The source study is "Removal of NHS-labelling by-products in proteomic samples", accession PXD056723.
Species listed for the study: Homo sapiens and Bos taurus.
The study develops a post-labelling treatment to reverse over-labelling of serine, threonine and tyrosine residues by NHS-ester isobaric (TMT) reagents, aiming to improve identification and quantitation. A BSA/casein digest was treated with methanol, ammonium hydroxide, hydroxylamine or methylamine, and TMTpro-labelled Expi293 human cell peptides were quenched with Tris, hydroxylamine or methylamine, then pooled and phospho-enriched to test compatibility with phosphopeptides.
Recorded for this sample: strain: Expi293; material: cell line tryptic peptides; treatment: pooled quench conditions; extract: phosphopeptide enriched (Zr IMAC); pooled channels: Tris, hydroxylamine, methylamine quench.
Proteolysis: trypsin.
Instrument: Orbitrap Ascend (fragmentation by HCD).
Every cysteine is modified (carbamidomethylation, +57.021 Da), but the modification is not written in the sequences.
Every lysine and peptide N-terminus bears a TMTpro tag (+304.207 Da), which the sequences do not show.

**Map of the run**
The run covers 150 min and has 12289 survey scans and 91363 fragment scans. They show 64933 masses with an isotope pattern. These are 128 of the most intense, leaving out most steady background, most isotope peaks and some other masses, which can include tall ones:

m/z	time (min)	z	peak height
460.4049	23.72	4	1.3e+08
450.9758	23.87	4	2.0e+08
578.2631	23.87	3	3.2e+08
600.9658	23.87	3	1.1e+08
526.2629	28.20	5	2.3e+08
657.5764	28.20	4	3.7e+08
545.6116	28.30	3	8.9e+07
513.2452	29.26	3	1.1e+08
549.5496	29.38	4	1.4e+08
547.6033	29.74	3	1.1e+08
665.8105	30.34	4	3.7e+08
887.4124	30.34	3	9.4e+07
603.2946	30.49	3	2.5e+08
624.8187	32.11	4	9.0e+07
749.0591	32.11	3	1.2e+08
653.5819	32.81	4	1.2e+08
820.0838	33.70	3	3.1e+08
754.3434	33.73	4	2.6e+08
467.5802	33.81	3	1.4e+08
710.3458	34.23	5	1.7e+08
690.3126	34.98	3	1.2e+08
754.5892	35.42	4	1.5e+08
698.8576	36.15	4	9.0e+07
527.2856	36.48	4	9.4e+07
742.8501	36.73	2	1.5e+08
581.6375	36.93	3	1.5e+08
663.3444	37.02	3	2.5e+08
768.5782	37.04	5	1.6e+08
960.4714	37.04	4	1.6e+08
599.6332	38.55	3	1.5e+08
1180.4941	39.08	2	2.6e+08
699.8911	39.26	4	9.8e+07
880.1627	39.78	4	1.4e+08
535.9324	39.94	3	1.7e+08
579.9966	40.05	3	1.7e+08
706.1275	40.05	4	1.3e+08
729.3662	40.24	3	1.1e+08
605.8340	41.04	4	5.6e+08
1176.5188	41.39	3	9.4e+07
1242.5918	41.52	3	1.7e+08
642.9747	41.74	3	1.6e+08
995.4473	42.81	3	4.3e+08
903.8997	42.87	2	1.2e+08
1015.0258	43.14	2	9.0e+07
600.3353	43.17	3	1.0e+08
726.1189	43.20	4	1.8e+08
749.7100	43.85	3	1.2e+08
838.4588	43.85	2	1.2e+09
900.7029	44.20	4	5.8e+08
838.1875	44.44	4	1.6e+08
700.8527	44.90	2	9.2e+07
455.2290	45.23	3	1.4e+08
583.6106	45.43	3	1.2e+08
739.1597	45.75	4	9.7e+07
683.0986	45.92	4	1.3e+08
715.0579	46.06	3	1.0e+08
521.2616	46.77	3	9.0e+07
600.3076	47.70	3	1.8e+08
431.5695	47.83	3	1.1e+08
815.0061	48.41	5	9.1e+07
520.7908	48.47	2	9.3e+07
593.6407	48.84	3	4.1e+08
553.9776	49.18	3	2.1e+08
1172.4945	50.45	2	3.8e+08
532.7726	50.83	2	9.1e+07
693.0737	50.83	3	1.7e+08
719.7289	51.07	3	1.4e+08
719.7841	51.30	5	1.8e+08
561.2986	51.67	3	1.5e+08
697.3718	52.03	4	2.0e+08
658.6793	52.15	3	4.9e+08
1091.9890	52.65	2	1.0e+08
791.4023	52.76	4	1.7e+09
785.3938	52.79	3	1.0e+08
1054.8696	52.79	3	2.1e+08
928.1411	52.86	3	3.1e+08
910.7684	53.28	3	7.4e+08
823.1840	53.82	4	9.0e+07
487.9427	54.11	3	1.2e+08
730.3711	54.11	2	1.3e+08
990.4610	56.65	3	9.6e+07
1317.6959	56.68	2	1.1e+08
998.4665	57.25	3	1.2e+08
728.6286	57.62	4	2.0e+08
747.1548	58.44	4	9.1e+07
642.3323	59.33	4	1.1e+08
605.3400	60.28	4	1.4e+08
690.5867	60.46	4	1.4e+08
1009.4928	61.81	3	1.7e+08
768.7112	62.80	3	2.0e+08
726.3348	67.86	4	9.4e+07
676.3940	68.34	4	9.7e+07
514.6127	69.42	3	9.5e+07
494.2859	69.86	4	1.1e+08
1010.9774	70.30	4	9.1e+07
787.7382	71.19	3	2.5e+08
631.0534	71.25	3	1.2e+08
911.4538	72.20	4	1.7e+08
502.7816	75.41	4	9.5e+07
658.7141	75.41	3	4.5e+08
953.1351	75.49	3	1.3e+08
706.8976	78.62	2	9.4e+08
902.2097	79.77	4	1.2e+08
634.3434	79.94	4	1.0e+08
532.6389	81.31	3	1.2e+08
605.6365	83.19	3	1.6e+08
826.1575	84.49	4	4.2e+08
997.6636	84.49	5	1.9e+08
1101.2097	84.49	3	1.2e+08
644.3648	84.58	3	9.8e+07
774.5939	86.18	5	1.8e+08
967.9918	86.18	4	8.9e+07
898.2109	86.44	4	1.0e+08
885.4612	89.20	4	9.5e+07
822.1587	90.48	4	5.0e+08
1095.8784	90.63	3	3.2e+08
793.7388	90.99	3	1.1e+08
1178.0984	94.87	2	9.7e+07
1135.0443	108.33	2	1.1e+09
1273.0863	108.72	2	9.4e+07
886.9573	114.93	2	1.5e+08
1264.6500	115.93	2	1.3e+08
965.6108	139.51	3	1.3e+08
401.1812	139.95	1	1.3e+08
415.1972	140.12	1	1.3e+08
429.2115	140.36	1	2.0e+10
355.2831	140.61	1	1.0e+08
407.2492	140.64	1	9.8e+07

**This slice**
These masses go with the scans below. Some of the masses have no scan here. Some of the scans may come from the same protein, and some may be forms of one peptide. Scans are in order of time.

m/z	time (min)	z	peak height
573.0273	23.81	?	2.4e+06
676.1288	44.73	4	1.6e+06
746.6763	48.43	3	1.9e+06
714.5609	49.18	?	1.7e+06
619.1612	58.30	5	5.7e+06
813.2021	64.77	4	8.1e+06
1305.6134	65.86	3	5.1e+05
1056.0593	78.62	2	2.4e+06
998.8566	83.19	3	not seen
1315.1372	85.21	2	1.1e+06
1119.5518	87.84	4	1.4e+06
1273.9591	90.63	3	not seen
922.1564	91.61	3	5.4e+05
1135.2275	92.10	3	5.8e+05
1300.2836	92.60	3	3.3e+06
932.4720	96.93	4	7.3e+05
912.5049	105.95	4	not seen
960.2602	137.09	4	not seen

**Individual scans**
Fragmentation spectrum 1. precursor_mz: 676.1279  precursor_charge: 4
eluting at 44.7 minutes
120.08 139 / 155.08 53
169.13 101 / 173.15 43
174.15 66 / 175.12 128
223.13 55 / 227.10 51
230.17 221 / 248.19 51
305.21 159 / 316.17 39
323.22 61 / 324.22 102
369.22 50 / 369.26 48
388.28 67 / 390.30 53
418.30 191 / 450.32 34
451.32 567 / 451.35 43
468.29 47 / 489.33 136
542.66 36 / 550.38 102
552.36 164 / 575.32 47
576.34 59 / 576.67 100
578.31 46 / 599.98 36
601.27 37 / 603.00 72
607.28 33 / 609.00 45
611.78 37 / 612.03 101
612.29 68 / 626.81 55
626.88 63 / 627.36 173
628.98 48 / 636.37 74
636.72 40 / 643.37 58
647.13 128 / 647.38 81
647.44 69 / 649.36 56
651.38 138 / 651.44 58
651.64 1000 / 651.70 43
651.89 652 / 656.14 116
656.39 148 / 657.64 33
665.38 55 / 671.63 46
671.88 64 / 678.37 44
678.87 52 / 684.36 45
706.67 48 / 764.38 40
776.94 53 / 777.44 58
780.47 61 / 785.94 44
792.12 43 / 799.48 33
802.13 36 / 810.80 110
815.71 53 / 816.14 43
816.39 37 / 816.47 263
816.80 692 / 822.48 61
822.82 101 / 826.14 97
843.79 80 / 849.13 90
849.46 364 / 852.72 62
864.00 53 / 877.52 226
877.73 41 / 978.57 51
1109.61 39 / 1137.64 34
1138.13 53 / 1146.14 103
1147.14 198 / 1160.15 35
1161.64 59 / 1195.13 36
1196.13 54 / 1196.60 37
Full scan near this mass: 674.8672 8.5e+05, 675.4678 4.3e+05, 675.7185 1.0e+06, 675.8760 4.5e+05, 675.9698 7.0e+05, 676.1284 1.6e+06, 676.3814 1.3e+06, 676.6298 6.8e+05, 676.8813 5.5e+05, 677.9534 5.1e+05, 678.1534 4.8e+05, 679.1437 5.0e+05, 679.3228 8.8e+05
Peak assignments:
- 451.32: y1
- 552.36: y2
- 651.44: y3
- 780.47: y4
- 877.52: y5
- 978.57: y6
- 369.26: b1 2+
- 575.32: b6 3+
- 609.00: b7 3+
- 684.36: b9 3+
- 468.29: b3-H3PO4 2+
- 864.00: b7-H3PO4 2+
- 651.64: precursor-H3PO4 4+
- 671.63: precursor-H2O 4+
- 671.88: precursor-NH3 4+
- 305.21: tag ion
- 651.89: precursor-H3PO4 4+ isotope
Rank 1: KES[Phospho]KEETPEVTK
Assignment confidence: probable, 90%
Not ruled out: KESKEET[Phospho]PEVTK - unlikely, 10%
Positional isomers that this scan does not fully resolve.

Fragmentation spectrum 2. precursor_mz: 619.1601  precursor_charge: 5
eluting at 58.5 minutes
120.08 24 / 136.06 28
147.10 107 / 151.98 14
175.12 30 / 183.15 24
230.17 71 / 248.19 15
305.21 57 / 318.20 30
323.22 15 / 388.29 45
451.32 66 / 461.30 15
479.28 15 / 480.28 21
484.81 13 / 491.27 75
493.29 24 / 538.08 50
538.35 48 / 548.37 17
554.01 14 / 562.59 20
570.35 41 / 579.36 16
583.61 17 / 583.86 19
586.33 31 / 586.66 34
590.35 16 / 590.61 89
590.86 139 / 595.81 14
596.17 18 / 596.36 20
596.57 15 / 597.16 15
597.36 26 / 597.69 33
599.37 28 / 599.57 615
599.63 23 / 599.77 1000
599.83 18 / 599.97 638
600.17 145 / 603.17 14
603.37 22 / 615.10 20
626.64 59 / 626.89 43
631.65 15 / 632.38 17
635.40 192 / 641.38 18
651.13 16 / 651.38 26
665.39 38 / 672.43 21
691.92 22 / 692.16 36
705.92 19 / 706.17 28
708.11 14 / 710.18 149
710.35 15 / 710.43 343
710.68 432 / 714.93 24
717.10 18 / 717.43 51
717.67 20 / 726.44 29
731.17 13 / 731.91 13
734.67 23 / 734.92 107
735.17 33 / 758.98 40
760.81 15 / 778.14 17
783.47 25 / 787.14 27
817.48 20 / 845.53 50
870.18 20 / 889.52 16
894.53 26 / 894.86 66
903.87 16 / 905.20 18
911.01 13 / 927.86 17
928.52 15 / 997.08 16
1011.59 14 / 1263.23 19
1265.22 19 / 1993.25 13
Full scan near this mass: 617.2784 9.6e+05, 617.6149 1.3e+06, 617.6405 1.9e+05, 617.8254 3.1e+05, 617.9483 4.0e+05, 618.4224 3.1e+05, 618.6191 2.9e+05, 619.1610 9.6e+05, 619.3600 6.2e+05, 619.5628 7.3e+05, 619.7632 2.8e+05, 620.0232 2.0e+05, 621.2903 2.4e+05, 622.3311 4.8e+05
Peak assignments:
- 451.32: y1
- 538.35: y2
- 635.40: y3
- 318.20: y3 2+
- 845.53: y5
- 758.98: y9 2+
- 491.27: b2
- 599.57: precursor-H3PO4 5+
- 305.21: tag ion
- 599.77: precursor-H3PO4 5+ isotope
- 599.97: precursor-H3PO4 5+ 2nd isotope
- 600.17: precursor-H3PO4 5+ 3rd isotope
Rank 1: ADSRES[Phospho]LKPAAKPLPSK
Assignment confidence: possible, 50%
Not ruled out: ADS[Phospho]RESLKPAAKPLPSK - unlikely, 35%
Positional isomers that this scan does not fully resolve.

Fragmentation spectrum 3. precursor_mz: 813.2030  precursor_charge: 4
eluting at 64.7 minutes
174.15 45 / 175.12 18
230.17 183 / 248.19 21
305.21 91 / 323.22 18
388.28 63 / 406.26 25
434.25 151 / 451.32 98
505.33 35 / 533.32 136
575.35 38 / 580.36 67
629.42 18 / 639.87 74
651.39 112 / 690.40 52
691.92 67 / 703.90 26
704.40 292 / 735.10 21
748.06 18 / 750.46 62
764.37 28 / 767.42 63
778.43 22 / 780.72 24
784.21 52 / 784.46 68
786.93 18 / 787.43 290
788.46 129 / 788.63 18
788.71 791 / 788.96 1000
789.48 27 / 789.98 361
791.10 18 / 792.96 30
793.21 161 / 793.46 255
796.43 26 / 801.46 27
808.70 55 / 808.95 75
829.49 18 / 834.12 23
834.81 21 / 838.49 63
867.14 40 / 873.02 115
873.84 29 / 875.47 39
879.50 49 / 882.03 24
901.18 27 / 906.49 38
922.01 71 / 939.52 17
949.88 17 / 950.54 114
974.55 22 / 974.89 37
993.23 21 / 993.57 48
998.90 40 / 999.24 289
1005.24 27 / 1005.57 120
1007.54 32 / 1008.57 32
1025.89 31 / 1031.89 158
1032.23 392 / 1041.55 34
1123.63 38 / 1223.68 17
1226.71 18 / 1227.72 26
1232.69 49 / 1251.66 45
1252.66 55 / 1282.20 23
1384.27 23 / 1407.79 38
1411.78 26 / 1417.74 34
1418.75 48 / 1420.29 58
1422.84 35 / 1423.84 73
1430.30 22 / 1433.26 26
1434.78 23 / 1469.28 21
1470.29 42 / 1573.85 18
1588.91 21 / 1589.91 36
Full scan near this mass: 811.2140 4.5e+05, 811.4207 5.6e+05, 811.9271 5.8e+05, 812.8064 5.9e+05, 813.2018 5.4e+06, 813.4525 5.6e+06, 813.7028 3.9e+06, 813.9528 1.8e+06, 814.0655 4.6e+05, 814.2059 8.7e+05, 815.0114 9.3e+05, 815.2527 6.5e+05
Peak assignments:
- 451.32: y1
- 580.36: y2
- 651.39: y3
- 750.46: y4
- 879.50: y5
- 950.54: y6
- 691.92: y7 2+
- 789.98: y9 2+
- 922.01: y11 2+
- 906.49: y16 3+
- 939.52: y17 3+
- 434.25: b1
- 533.32: b2
- 575.35: b5 2+
- 639.87: b6 2+
- 1407.79: b7
- 704.40: b7 2+
- 767.42: b12 3+
- 791.10: b13 3+
- 834.12: b14 3+
- 867.14: b15 3+
- 873.02: y11-H3PO4 2+
- 1573.85: b9-H3PO4
- 787.43: b9-H3PO4 2+
- 406.26: a1
- 505.33: a2
- 788.71: precursor-H3PO4 4+
- 808.70: precursor-H2O 4+
- 808.95: precursor-NH3 4+
- 629.42: internal PVK
- 875.47: internal PSKEE
- 305.21: tag ion
- 788.96: precursor-H3PO4 4+ isotope
Rank 1: EVPSKEEPS[Phospho]PVKAEVAEK
Assignment confidence: confident, 99%

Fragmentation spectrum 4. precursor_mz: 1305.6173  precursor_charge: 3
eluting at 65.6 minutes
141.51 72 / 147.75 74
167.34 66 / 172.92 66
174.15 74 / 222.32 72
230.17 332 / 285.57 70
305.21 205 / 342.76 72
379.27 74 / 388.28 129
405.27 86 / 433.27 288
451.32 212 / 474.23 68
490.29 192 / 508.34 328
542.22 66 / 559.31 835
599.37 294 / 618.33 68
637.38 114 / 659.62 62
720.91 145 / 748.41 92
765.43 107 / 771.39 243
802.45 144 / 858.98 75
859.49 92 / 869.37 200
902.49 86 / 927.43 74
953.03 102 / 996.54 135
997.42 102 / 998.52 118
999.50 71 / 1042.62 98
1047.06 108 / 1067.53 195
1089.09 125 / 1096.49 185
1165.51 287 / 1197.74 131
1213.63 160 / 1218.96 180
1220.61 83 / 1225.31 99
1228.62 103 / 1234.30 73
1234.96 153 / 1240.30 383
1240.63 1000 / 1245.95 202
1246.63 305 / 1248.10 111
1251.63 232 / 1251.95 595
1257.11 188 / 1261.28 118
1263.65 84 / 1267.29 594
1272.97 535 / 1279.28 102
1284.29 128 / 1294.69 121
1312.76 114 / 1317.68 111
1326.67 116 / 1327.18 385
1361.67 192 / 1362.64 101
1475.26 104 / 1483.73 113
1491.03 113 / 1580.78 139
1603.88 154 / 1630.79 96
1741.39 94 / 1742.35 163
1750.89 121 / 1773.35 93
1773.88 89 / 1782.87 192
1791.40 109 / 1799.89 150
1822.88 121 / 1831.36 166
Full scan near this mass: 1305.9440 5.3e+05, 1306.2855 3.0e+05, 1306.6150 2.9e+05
Peak assignments:
- 451.32: y1
- 508.34: y2
- 637.38: y3
- 765.43: y4
- 1197.74: y5
- 599.37: y5 2+
- 1312.76: y6
- 720.91: y7 2+
- 1603.88: y8
- 802.45: y8 2+
- 858.98: y9 2+
- 902.49: y10 2+
- 953.03: y11 2+
- 996.54: y12 2+
- 1047.06: y13 2+
- 1228.62: y16 2+
- 1326.67: y18 2+
- 433.27: b1
- 490.29: b2
- 869.37: b5
- 997.42: b6
- 1096.49: b7
- 748.41: y4-NH3
- 1294.69: y18-CH4SO 2+
- 1317.68: y18-H2O 2+
- 1580.78: y23-H3PO4 2+
- 559.31: b3-H3PO4
- 771.39: b5-H3PO4
- 998.52: b7-H3PO4
- 1165.51: b8-H3PO4
- 405.27: a1
- 1272.97: precursor-H3PO4 3+
- 305.21: tag ion
Rank 1: QGS[Phospho]PDQVS[Phospho]PVSEM[Oxidation]TSTSLYQDKQEGK
Assignment confidence: confident, 99%

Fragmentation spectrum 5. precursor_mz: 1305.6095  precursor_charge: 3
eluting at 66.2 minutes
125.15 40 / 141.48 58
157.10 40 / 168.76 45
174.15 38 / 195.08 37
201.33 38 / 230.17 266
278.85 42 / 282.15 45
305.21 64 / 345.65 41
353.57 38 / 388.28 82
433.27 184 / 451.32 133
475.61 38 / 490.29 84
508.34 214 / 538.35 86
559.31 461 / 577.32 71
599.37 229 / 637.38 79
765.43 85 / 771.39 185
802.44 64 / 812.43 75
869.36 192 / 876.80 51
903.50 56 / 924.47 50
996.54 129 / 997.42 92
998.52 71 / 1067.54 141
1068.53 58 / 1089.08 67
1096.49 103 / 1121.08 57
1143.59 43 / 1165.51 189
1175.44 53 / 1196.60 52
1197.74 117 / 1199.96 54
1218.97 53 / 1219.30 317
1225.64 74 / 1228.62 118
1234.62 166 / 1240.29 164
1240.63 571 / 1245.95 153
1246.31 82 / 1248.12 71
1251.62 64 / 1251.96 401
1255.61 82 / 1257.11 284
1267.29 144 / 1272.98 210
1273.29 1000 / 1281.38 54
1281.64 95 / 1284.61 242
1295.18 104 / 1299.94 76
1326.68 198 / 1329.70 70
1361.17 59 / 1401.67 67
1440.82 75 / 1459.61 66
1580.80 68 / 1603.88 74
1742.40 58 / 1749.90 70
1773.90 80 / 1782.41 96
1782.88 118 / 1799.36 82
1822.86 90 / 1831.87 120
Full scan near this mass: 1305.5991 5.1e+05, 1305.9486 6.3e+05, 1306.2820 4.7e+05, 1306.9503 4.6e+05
The same precursor as scan 4. Recurring here: scan 4's y4, y5, y5 2+, y8, y8 2+, y12 2+, y16 2+ and y18 2+.
Peak assignments:
- 451.32: y1
- 508.34: y2
- 637.38: y3
- 765.43: y4
- 1197.74: y5
- 599.37: y5 2+
- 1440.82: y7
- 1603.88: y8
- 802.44: y8 2+
- 996.54: y12 2+
- 1228.62: y16 2+
- 1326.68: y18 2+
- 433.27: b1
- 490.29: b2
- 869.36: b5
- 997.42: b6
- 1096.49: b7
- 1459.61: b10
- 1401.67: y19-NH3 2+
- 1580.80: y23-H3PO4 2+
- 559.31: b3-H3PO4
- 771.39: b5-H3PO4
- 998.52: b7-H3PO4
- 1165.51: b8-H3PO4
- 1299.94: precursor-NH3 3+
- 305.21: tag ion
Rank 1: QGS[Phospho]PDQVS[Phospho]PVSEM[Oxidation]TSTSLYQDKQEGK
Assignment confidence: confident, 99%

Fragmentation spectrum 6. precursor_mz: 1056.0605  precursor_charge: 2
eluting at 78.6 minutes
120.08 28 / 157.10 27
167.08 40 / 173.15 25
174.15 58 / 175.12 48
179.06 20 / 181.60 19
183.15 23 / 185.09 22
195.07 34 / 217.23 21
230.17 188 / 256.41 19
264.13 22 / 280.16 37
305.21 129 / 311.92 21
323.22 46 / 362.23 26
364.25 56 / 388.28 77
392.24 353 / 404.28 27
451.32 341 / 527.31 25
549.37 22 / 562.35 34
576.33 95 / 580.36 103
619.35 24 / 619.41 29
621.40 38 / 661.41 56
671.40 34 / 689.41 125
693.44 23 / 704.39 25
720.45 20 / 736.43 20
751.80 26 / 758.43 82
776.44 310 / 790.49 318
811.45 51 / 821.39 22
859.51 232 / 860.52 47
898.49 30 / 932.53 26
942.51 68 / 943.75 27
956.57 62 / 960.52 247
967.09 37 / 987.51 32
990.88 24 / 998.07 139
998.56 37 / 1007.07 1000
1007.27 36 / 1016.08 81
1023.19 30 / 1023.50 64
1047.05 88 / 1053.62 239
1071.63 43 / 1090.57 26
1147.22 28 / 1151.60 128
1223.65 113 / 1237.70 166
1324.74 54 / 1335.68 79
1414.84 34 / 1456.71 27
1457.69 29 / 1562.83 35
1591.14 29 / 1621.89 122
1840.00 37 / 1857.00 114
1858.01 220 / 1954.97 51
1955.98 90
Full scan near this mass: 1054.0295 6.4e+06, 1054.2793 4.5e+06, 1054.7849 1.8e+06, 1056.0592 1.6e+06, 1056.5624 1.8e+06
Peak assignments:
- 451.32: y1
- 580.36: y2
- 693.44: y3
- 790.49: y4
- 1151.60: y7
- 1335.68: y9
- 392.24: b1
- 576.33: b3
- 689.41: b4
- 776.44: b5
- 960.52: b7
- 562.35: y2-H2O
- 859.51: y5-H3PO4
- 956.57: y6-H3PO4
- 1053.62: y7-H3PO4
- 527.31: y7-H3PO4 2+
- 1237.70: y9-H3PO4
- 619.35: y9-H3PO4 2+
- 1324.74: y10-H3PO4
- 1621.89: y13-H3PO4
- 811.45: y13-H3PO4 2+
- 671.40: b4-H2O
- 758.43: b5-H2O
- 942.51: b7-H2O
- 1223.65: b10-H3PO4
- 1562.83: b13-H3PO4
- 364.25: a1
- 661.41: a4
- 932.53: a7
- 1007.07: precursor-H3PO4 2+
- 1047.05: precursor-H2O 2+
- 157.10: internal PS-CO
- 167.08: internal PS-H2O
- 185.09: internal PS
- 305.21: tag ion
Rank 1: SPSLSPSPPS[Phospho]PLEK
Assignment confidence: likely, 65%
Not ruled out: SPSLSPSPPS[Phospho]PIEK - unlikely, 30%
The sequence fits with Ile and with Leu.

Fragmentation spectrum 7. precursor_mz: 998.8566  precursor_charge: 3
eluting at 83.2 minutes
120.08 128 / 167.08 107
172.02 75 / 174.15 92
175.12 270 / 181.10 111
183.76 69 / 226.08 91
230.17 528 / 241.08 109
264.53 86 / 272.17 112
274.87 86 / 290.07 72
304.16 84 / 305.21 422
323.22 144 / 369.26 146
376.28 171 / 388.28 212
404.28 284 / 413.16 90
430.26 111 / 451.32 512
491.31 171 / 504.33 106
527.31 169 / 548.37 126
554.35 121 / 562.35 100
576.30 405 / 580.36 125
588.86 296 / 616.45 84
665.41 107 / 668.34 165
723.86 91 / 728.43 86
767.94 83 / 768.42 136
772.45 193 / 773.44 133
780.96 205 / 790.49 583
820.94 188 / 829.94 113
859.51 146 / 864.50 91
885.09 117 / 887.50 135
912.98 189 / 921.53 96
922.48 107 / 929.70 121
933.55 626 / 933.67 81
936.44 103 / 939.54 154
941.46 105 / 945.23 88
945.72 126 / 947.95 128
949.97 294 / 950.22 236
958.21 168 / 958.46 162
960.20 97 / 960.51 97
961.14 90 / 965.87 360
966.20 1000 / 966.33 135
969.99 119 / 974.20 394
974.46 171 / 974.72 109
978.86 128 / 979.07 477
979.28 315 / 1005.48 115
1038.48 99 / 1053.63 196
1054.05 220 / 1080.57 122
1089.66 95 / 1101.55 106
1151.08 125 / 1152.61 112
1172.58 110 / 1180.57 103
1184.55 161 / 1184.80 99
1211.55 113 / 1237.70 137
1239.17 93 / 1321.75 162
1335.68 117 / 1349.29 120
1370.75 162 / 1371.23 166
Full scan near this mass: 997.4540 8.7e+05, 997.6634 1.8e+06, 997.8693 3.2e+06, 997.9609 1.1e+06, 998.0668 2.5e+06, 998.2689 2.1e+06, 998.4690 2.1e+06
Peak assignments:
- 451.32: y1
- 580.36: y2
- 790.49: y4
- 576.30: y7 2+
- 1335.68: y9
- 668.34: y9 2+
- 404.28: b1
- 491.31: b2
- 554.35: b5 2+
- 829.94: b10 2+
- 1151.08: b16 2+
- 562.35: y2-H2O
- 859.51: y5-H3PO4
- 430.26: y5-H3PO4 2+
- 1053.63: y7-H3PO4
- 527.31: y7-H3PO4 2+
- 1237.70: y9-H3PO4
- 588.86: b6-H3PO4 2+
- 780.96: b10-H3PO4 2+
- 820.94: b10-H2O 2+
- 912.98: b12-H2O 2+
- 921.53: b13-H3PO4 2+
- 376.28: a1
- 965.87: precursor-H3PO4 3+
- 305.21: tag ion
- 966.20: precursor-H3PO4 3+ isotope
Rank 1: VSPSKS[Phospho]PSLSPSPPS[Phospho]PLEK with an M+1 precursor
Assignment confidence: probable, 90%
Not ruled out: VSPSKSPSLS[Phospho]PSPPS[Phospho]PLEK with an M+1 precursor - unlikely, 5%
Positional isomers that this scan does not fully resolve.

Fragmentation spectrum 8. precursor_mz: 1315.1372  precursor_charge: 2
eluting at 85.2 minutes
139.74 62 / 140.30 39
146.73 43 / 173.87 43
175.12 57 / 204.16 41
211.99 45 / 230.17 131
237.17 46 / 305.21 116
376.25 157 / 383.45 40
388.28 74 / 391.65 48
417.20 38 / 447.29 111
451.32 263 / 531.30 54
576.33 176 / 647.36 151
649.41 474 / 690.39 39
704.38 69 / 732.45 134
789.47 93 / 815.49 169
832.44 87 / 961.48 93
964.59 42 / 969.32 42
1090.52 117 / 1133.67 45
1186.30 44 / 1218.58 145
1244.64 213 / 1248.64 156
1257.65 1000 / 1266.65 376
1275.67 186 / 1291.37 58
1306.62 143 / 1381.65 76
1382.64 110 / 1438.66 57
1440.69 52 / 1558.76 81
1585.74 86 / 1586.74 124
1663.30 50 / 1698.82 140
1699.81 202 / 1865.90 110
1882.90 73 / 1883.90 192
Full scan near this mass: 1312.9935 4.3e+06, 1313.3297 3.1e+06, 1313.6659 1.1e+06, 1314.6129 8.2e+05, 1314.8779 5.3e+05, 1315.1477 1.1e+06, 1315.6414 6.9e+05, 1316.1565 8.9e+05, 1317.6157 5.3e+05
Peak assignments:
- 451.32: y1
- 649.41: y3
- 1248.64: y8
- 376.25: b1
- 447.29: b2
- 576.33: b3
- 647.36: b4
- 704.38: b5
- 832.44: b7
- 961.48: b8
- 1090.52: b9
- 1218.58: b10
- 1381.65: b11
- 1438.66: b12
- 1585.74: b13
- 1698.82: b14
- 732.45: y4-H3PO4
- 1882.90: b16-H3PO4
- 1306.62: precursor-NH3 2+
- 305.21: tag ion
- 1382.64: b11 isotope
- 1586.74: b13 isotope
- 1699.81: b14 isotope
Rank 1: AAEAGGAEEQYGFLTT[Phospho]PTK
Assignment confidence: confident, 98%

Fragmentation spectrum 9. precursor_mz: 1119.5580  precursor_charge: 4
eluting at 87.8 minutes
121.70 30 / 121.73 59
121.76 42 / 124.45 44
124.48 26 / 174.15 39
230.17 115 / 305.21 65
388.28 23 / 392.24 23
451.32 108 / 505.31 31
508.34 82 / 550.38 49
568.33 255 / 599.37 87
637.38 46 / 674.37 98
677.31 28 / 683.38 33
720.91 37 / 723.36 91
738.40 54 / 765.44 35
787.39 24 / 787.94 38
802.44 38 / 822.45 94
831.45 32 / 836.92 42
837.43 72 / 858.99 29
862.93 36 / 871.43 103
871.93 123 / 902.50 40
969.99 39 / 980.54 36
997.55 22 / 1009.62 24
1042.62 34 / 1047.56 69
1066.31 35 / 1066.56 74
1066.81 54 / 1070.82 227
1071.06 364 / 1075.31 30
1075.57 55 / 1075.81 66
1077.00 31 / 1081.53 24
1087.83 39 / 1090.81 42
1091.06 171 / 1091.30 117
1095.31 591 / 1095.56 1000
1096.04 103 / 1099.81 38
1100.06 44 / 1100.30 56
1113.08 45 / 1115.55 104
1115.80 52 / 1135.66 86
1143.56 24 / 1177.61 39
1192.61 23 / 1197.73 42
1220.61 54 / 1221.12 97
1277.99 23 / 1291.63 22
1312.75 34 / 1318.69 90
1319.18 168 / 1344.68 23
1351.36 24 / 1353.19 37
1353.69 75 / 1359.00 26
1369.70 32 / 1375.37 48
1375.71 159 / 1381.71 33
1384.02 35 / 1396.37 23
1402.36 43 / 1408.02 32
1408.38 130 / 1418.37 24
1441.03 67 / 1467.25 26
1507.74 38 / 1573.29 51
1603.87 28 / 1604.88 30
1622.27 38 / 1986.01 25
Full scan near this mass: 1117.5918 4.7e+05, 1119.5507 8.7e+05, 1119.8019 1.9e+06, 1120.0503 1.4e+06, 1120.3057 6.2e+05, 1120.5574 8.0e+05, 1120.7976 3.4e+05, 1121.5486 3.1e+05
Relative to scan 4, the neutral mass is about 560.37 Da heavier. Recurring here: that scan's y5, y5 2+, y6, y7 2+, y8, y8 2+, y9 2+ and y10 2+.
Peak assignments:
- 451.32: y1
- 508.34: y2
- 637.38: y3
- 765.44: y4
- 1197.73: y5
- 599.37: y5 2+
- 1312.75: y6
- 720.91: y7 2+
- 1603.87: y8
- 802.44: y8 2+
- 858.99: y9 2+
- 902.50: y10 2+
- 1220.61: y16 2+
- 1318.69: y18 2+
- 1081.53: y23 3+
- 392.24: b1
- 1009.62: b4
- 505.31: b4 2+
- 723.36: b8 2+
- 787.39: b9 2+
- 836.92: b10 2+
- 1353.19: y19-H3PO4 2+
- 1135.66: b6-H3PO4
- 568.33: b6-H3PO4 2+
- 674.37: b8-H3PO4 2+
- 738.40: b9-H3PO4 2+
- 787.94: b10-H3PO4 2+
- 871.43: b11-H3PO4 2+
- 305.21: tag ion
- 837.43: b10 2+ isotope
- 871.93: b11-H3PO4 2+ isotope
- 1221.12: y16 2+ isotope
- 1319.18: y18 2+ isotope
- 1353.69: y19-H3PO4 2+ isotope
- 1604.88: y8 isotope
Rank 1: SGKQGS[Phospho]PDQVS[Phospho]PVSEMTSTSLYQDKQEGK
Assignment confidence: probable, 95%

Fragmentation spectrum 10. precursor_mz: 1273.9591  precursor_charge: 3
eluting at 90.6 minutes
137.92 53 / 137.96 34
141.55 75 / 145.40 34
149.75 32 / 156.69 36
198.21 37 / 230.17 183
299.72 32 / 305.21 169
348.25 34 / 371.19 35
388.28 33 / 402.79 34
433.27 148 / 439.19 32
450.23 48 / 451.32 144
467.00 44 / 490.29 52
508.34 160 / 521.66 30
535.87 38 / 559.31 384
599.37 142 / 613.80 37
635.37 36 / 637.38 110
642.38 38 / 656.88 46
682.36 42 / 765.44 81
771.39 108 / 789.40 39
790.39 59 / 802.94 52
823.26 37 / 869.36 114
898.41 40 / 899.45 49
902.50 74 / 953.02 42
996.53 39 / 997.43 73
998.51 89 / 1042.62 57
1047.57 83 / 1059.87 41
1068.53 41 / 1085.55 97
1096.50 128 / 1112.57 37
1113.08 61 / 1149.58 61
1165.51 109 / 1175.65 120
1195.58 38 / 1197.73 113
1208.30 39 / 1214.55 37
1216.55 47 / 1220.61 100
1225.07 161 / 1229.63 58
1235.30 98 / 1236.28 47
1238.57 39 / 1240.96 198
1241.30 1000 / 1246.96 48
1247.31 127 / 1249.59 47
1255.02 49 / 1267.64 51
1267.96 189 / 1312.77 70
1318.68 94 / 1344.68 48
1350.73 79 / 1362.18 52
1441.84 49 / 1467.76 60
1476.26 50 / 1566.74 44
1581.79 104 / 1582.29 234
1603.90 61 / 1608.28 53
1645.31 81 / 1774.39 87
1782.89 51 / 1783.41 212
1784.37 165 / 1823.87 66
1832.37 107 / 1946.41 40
Peak assignments:
- 451.32: y1
- 508.34: y2
- 637.38: y3
- 765.44: y4
- 1197.73: y5
- 599.37: y5 2+
- 1312.77: y6
- 656.88: y6 2+
- 1603.90: y8
- 902.50: y10 2+
- 953.02: y11 2+
- 996.53: y12 2+
- 1112.57: y14 2+
- 1220.61: y16 2+
- 1318.68: y18 2+
- 1362.18: y19 2+
- 1581.79: y23 2+
- 433.27: b1
- 490.29: b2
- 869.36: b5
- 997.43: b6
- 1096.50: b7
- 559.31: b3-H3PO4
- 771.39: b5-H3PO4
- 899.45: b6-H3PO4
- 998.51: b7-H3PO4
- 1085.55: b8-H3PO4
- 1165.51: b8-H2O
- 1240.96: precursor-H3PO4 3+
- 1267.64: precursor-H2O 3+
- 1267.96: precursor-NH3 3+
- 371.19: internal SPVS
- 305.21: tag ion
- 1113.08: y14 2+ isotope
- 1241.30: precursor-H3PO4 3+ isotope
- 1582.29: y23 2+ isotope
Rank 1: QGS[Phospho]PDQVSPVSEMTSTSLYQDKQEGK with an M+1 precursor
Assignment confidence: confident, 99%

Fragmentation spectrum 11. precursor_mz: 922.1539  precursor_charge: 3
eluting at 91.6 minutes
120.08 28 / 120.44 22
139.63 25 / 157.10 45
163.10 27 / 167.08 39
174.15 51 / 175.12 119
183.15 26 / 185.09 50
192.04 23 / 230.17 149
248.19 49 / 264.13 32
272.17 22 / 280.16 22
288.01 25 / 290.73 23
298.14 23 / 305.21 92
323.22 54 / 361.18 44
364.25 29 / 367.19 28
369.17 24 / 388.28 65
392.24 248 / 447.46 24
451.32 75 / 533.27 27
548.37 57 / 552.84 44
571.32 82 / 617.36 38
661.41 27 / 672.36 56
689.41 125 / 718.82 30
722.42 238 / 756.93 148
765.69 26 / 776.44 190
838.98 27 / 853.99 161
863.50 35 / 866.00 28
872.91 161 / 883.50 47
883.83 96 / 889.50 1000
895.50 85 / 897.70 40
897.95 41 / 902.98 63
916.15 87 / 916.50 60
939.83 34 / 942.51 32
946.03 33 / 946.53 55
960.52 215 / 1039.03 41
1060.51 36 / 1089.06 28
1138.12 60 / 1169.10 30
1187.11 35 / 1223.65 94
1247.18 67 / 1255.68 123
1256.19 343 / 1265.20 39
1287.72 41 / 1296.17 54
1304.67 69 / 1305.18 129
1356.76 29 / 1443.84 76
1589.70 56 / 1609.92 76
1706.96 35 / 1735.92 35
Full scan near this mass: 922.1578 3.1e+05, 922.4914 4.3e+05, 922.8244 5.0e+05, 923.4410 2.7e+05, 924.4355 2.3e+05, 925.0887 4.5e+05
Peak assignments:
- 175.12: y1
- 361.18: y3
- 571.32: y5
- 672.36: y6
- 552.84: y7 2+
- 617.36: y8 2+
- 1443.84: y10
- 722.42: y10 2+
- 902.98: y13 2+
- 1187.11: y19 2+
- 392.24: b1
- 689.41: b4
- 776.44: b5
- 960.52: b7
- 756.93: y11-H3PO4 2+
- 1609.92: y12-H3PO4
- 1706.96: y13-H3PO4
- 853.99: y13-H3PO4 2+
- 946.03: y15-H3PO4 2+
- 1138.12: y19-H3PO4 2+
- 942.51: b7-H2O
- 1223.65: b10-H3PO4
- 1089.06: b15-NH3 2+
- 364.25: a1
- 661.41: a4
- 889.50: precursor-H3PO4 3+
- 916.15: precursor-H2O 3+
- 157.10: internal PS-CO
- 167.08: internal PS-H2O
- 185.09: internal PS
- 305.21: tag ion
- 946.53: y15-H3PO4 2+ isotope
Rank 1: SPSLSPSPPS[Phospho]PLEKTPLGER
Assignment confidence: likely, 65%
Not ruled out: SPSLSPSPPS[Phospho]PIEKTPLGER - unlikely, 30%
The sequence fits with Ile and with Leu.

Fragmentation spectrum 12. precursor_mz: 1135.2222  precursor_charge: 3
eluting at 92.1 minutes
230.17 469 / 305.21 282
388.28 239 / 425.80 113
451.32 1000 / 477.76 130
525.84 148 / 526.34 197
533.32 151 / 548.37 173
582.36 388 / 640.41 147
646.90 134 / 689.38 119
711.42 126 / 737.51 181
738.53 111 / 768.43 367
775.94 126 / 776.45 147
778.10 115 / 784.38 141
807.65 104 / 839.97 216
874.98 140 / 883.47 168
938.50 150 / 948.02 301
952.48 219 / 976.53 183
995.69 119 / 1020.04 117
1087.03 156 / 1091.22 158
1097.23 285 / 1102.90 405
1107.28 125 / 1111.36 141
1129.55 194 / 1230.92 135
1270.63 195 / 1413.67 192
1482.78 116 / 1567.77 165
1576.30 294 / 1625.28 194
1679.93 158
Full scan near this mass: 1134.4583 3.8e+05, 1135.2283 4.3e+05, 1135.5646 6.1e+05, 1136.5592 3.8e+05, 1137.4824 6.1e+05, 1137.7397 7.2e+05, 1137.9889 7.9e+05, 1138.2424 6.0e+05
Peak assignments:
- 451.32: y1
- 582.36: y2
- 768.43: y3
- 737.51: b1
- 425.80: b2 2+
- 525.84: b4 2+
- 646.90: b6 2+
- 711.42: b7 2+
- 775.94: b8 2+
- 839.97: b9 2+
- 952.48: y5-H3PO4
- 874.98: b10-NH3 2+
- 938.50: b11-H2O 2+
- 1129.55: precursor-NH3 3+
- 305.21: tag ion
- 776.45: b8 2+ isotope
Rank 1: KIAELEEEQSQGSTTNS[Phospho]DWMK
Assignment confidence: likely, 65%
Not ruled out: KIAELEEEQS[Phospho]QGSTTNSDWMK - unlikely, 10%; KIAELEEEQSQGS[Phospho]TTNSDWMK - unlikely, 10%
Positional isomers that this scan does not fully resolve.

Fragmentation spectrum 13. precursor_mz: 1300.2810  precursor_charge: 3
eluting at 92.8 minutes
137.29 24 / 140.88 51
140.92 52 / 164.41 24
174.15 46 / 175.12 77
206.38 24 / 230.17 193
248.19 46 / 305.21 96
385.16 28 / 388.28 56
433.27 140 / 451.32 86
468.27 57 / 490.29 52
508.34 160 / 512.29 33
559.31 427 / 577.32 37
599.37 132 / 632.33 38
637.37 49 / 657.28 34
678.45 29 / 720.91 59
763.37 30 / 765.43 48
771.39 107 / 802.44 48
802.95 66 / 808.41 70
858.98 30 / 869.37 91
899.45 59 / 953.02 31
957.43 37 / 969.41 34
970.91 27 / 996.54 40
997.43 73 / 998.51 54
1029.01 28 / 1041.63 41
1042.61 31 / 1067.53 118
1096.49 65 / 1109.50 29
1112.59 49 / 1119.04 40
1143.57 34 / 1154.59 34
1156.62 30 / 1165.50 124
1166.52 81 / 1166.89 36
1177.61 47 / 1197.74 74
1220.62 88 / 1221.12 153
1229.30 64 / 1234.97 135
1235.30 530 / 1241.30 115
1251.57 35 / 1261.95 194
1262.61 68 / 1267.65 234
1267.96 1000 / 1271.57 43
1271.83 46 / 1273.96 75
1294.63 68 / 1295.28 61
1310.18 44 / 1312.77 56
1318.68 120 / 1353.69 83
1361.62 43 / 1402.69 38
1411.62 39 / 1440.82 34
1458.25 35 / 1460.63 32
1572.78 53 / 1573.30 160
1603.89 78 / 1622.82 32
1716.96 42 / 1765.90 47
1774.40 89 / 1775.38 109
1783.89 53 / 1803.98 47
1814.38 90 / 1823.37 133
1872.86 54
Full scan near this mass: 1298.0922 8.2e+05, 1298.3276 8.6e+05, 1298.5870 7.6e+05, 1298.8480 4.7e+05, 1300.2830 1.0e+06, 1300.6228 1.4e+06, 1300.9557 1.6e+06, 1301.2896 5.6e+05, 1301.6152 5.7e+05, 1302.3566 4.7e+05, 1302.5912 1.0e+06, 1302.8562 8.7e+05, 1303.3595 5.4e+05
Relative to scan 5, this peptide measures about 15.99 Da lighter. Shared peaks include that scan's y3, y4, y5, y5 2+, y7, y8, y8 2+ and y12 2+. Moved by the same mass, divided by the ion's charge: that scan's y16 2+ to 1220.62, y18 2+ to 1318.68.
Peak assignments:
- 451.32: y1
- 508.34: y2
- 637.37: y3
- 765.43: y4
- 1197.74: y5
- 599.37: y5 2+
- 1312.77: y6
- 1440.82: y7
- 720.91: y7 2+
- 1603.89: y8
- 802.44: y8 2+
- 1716.96: y9
- 858.98: y9 2+
- 1803.98: y10
- 953.02: y11 2+
- 996.54: y12 2+
- 1112.59: y14 2+
- 1220.62: y16 2+
- 1318.68: y18 2+
- 433.27: b1
- 490.29: b2
- 657.28: b3
- 869.37: b5
- 997.43: b6
- 1096.49: b7
- 1310.18: y18-NH3 2+
- 1572.78: y23-H3PO4 2+
- 559.31: b3-H3PO4
- 771.39: b5-H3PO4
- 899.45: b6-H3PO4
- 998.51: b7-H3PO4
- 1165.50: b8-H3PO4
- 1361.62: b10-H3PO4
- 1267.65: precursor-H3PO4 3+
- 1294.63: precursor-NH3 3+
- 305.21: tag ion
- 802.95: y8 2+ isotope
- 1221.12: y16 2+ isotope
- 1573.30: y23-H3PO4 2+ isotope
Rank 1: QGS[Phospho]PDQVS[Phospho]PVSEMTSTSLYQDKQEGK
Assignment confidence: confident, 99%

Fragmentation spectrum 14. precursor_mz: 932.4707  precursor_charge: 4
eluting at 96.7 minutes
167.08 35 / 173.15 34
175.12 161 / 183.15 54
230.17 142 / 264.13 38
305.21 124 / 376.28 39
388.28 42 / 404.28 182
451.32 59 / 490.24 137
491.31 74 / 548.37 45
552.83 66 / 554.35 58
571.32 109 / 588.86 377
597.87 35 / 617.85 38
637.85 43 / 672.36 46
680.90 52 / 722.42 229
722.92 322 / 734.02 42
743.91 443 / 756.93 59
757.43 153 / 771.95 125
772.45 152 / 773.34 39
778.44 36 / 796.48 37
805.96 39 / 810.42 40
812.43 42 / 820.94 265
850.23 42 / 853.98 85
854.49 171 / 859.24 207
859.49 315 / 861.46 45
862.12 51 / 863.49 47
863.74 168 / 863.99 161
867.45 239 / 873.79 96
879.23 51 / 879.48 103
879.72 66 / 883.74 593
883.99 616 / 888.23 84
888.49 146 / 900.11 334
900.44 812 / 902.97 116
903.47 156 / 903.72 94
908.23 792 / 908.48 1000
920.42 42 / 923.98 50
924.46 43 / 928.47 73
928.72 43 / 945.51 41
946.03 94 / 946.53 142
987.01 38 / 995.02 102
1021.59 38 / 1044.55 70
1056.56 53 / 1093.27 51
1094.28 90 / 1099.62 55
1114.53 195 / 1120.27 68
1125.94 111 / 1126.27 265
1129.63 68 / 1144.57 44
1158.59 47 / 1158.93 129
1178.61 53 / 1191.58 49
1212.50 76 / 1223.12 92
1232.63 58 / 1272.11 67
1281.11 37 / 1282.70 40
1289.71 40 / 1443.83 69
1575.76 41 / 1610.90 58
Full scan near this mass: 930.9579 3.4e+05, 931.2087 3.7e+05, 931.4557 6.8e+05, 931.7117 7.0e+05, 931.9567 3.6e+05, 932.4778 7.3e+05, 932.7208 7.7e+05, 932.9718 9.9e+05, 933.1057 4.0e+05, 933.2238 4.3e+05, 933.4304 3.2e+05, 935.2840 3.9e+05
Peak assignments:
- 175.12: y1
- 571.32: y5
- 672.36: y6
- 552.83: y7 2+
- 1443.83: y10
- 722.42: y10 2+
- 902.97: y13 2+
- 995.02: y15 2+
- 404.28: b1
- 491.31: b2
- 554.35: b5 2+
- 637.85: b6 2+
- 756.93: y11-H3PO4 2+
- 853.98: y13-H3PO4 2+
- 946.03: y15-H3PO4 2+
- 588.86: b6-H3PO4 2+
- 680.90: b8-H3PO4 2+
- 820.94: b10-H3PO4 2+
- 376.28: a1
- 305.21: tag ion
- 722.92: y10 2+ isotope
- 854.49: y13-H3PO4 2+ isotope
- 903.47: y13 2+ isotope
- 946.53: y15-H3PO4 2+ isotope
Rank 1: VSPSKS[Phospho]PSLS[Phospho]PSPPS[Phospho]PLEKTPLGER
Assignment confidence: probable, 90%

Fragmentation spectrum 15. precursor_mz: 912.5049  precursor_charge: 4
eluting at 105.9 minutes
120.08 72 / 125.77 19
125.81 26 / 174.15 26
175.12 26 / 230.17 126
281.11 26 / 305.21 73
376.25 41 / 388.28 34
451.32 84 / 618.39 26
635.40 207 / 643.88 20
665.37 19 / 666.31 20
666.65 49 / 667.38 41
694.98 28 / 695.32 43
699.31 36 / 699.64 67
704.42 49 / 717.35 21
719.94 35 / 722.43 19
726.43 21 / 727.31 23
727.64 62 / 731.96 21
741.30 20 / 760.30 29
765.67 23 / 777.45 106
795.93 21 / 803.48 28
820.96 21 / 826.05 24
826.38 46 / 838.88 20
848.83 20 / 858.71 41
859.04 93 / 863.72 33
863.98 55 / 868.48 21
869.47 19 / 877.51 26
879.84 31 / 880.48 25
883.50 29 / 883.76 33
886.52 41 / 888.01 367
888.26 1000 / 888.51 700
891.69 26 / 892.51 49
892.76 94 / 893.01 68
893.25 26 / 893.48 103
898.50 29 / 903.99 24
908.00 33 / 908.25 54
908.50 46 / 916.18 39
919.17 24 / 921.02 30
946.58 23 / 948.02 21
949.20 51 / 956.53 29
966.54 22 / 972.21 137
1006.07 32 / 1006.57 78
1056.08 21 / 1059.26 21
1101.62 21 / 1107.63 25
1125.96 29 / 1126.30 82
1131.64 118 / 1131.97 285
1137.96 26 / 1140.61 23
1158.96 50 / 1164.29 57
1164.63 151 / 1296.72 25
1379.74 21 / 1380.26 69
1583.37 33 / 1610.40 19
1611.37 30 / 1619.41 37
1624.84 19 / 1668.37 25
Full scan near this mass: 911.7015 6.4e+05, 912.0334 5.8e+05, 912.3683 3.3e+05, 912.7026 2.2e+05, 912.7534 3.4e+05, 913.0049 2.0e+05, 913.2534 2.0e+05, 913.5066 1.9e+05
Peak assignments:
- 451.32: y1
- 635.40: y3
- 667.38: y6 2+
- 868.48: y10 2+
- 903.99: y11 2+
- 376.25: b1
- 665.37: b4
- 893.48: b6
- 1006.57: b7
- 719.94: b8 2+
- 777.45: b9 2+
- 820.96: b10 2+
- 877.51: b11 2+
- 921.02: b12 2+
- 956.53: b13 2+
- 1006.07: b14 2+
- 916.18: b18 3+
- 949.20: b19 3+
- 704.42: y4-H3PO4
- 803.48: y5-H3PO4
- 618.39: y6-H3PO4 2+
- 726.43: y8-H3PO4 2+
- 898.50: y12-H3PO4 2+
- 1056.08: y15-H3PO4 2+
- 948.02: b13-NH3 2+
- 888.01: precursor-H3PO4 4+
- 908.00: precursor-H2O 4+
- 908.25: precursor-NH3 4+
- 305.21: tag ion
- 888.26: precursor-H3PO4 4+ isotope
- 888.51: precursor-H3PO4 4+ 2nd isotope
- 908.50: precursor-NH3 4+ isotope
Rank 1: ASTTLDIKDSISAVSSEKVS[Phospho]PSK
Assignment confidence: confident, 98%

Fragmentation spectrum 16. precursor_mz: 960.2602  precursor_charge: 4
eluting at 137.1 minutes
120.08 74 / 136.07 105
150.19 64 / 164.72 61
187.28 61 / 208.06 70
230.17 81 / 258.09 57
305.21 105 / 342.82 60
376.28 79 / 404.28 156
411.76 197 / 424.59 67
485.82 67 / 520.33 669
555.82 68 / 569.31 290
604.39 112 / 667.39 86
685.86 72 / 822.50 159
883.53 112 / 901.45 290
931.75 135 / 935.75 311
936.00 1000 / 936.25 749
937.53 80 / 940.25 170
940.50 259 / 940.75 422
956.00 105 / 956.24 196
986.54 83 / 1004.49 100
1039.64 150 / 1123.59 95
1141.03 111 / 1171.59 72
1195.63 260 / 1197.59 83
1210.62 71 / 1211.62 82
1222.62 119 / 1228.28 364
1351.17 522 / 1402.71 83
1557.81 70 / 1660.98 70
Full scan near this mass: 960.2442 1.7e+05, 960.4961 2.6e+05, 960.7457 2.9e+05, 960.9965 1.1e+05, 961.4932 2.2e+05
Peak assignments:
- 822.50: y5
- 411.76: y5 2+
- 937.53: y6
- 1123.59: y8
- 1210.62: y9
- 1557.81: y12
- 1004.49: y16 2+
- 1141.03: y19 2+
- 1197.59: y20 2+
- 1351.17: y23 2+
- 404.28: b1
- 604.39: b3
- 485.82: b6 2+
- 569.31: b7 2+
- 1039.64: b7-H3PO4
- 520.33: b7-H3PO4 2+
- 376.28: a1
- 935.75: precursor-H3PO4 4+
- 956.00: precursor-NH3 4+
- 120.08: immonium F
- 136.07: immonium Y
- 305.21: tag ion
- 936.00: precursor-H3PO4 4+ isotope
- 936.25: precursor-H3PO4 4+ 2nd isotope
- 956.24: precursor-NH3 4+ isotope
- 1211.62: y9 isotope
Rank 1: VLSPLRS[Phospho]PPLIGSESAYESFLSADDKASGR
Assignment confidence: probable, 90%

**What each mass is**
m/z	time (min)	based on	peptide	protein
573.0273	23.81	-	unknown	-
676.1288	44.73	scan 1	KES[Phospho]KEETPEVTK (site uncertain)	MAP1B
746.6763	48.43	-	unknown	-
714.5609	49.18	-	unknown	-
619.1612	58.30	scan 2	ADSRES[Phospho]LKPAAKPLPSK (site uncertain)	MAP1B
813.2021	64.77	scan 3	EVPSKEEPS[Phospho]PVKAEVAEK	MAP1B
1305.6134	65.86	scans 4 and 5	QGS[Phospho]PDQVS[Phospho]PVSEM[Oxidation]TSTSLYQDKQEGK	MAP1B
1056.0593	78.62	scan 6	SPSLSPSPPS[Phospho]PLEK (I or L uncertain)	MAP1B
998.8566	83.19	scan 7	VSPSKS[Phospho]PSLSPSPPS[Phospho]PLEK with an M+1 precursor (site uncertain)	MAP1B
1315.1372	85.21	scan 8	AAEAGGAEEQYGFLTT[Phospho]PTK	MAP1B
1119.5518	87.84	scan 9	SGKQGS[Phospho]PDQVS[Phospho]PVSEMTSTSLYQDKQEGK	MAP1B
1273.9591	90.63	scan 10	QGS[Phospho]PDQVSPVSEMTSTSLYQDKQEGK with an M+1 precursor	MAP1B
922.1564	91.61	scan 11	SPSLSPSPPS[Phospho]PLEKTPLGER (I or L uncertain)	MAP1B
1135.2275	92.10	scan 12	KIAELEEEQSQGSTTNS[Phospho]DWMK (site uncertain)	MAP1B
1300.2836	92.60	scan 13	QGS[Phospho]PDQVS[Phospho]PVSEMTSTSLYQDKQEGK	MAP1B
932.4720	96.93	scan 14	VSPSKS[Phospho]PSLS[Phospho]PSPPS[Phospho]PLEKTPLGER	MAP1B
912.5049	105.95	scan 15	ASTTLDIKDSISAVSSEKVS[Phospho]PSK	MAP1B
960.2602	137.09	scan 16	VLSPLRS[Phospho]PPLIGSESAYESFLSADDKASGR	MAP1B

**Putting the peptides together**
- Scans 1, 2, 3, 4, 5, 6, 7, 8, 9, 10, 11, 12, 13, 14, 15 and 16: 13 peptides of Microtubule-associated protein 1B (MAP1B, P46821). These scans cover residues 327-347, 539-555, 559-570, 606-623, 1052-1070, 1233-1275, 1394-1423 and 1433-1461 of its 2468 residues.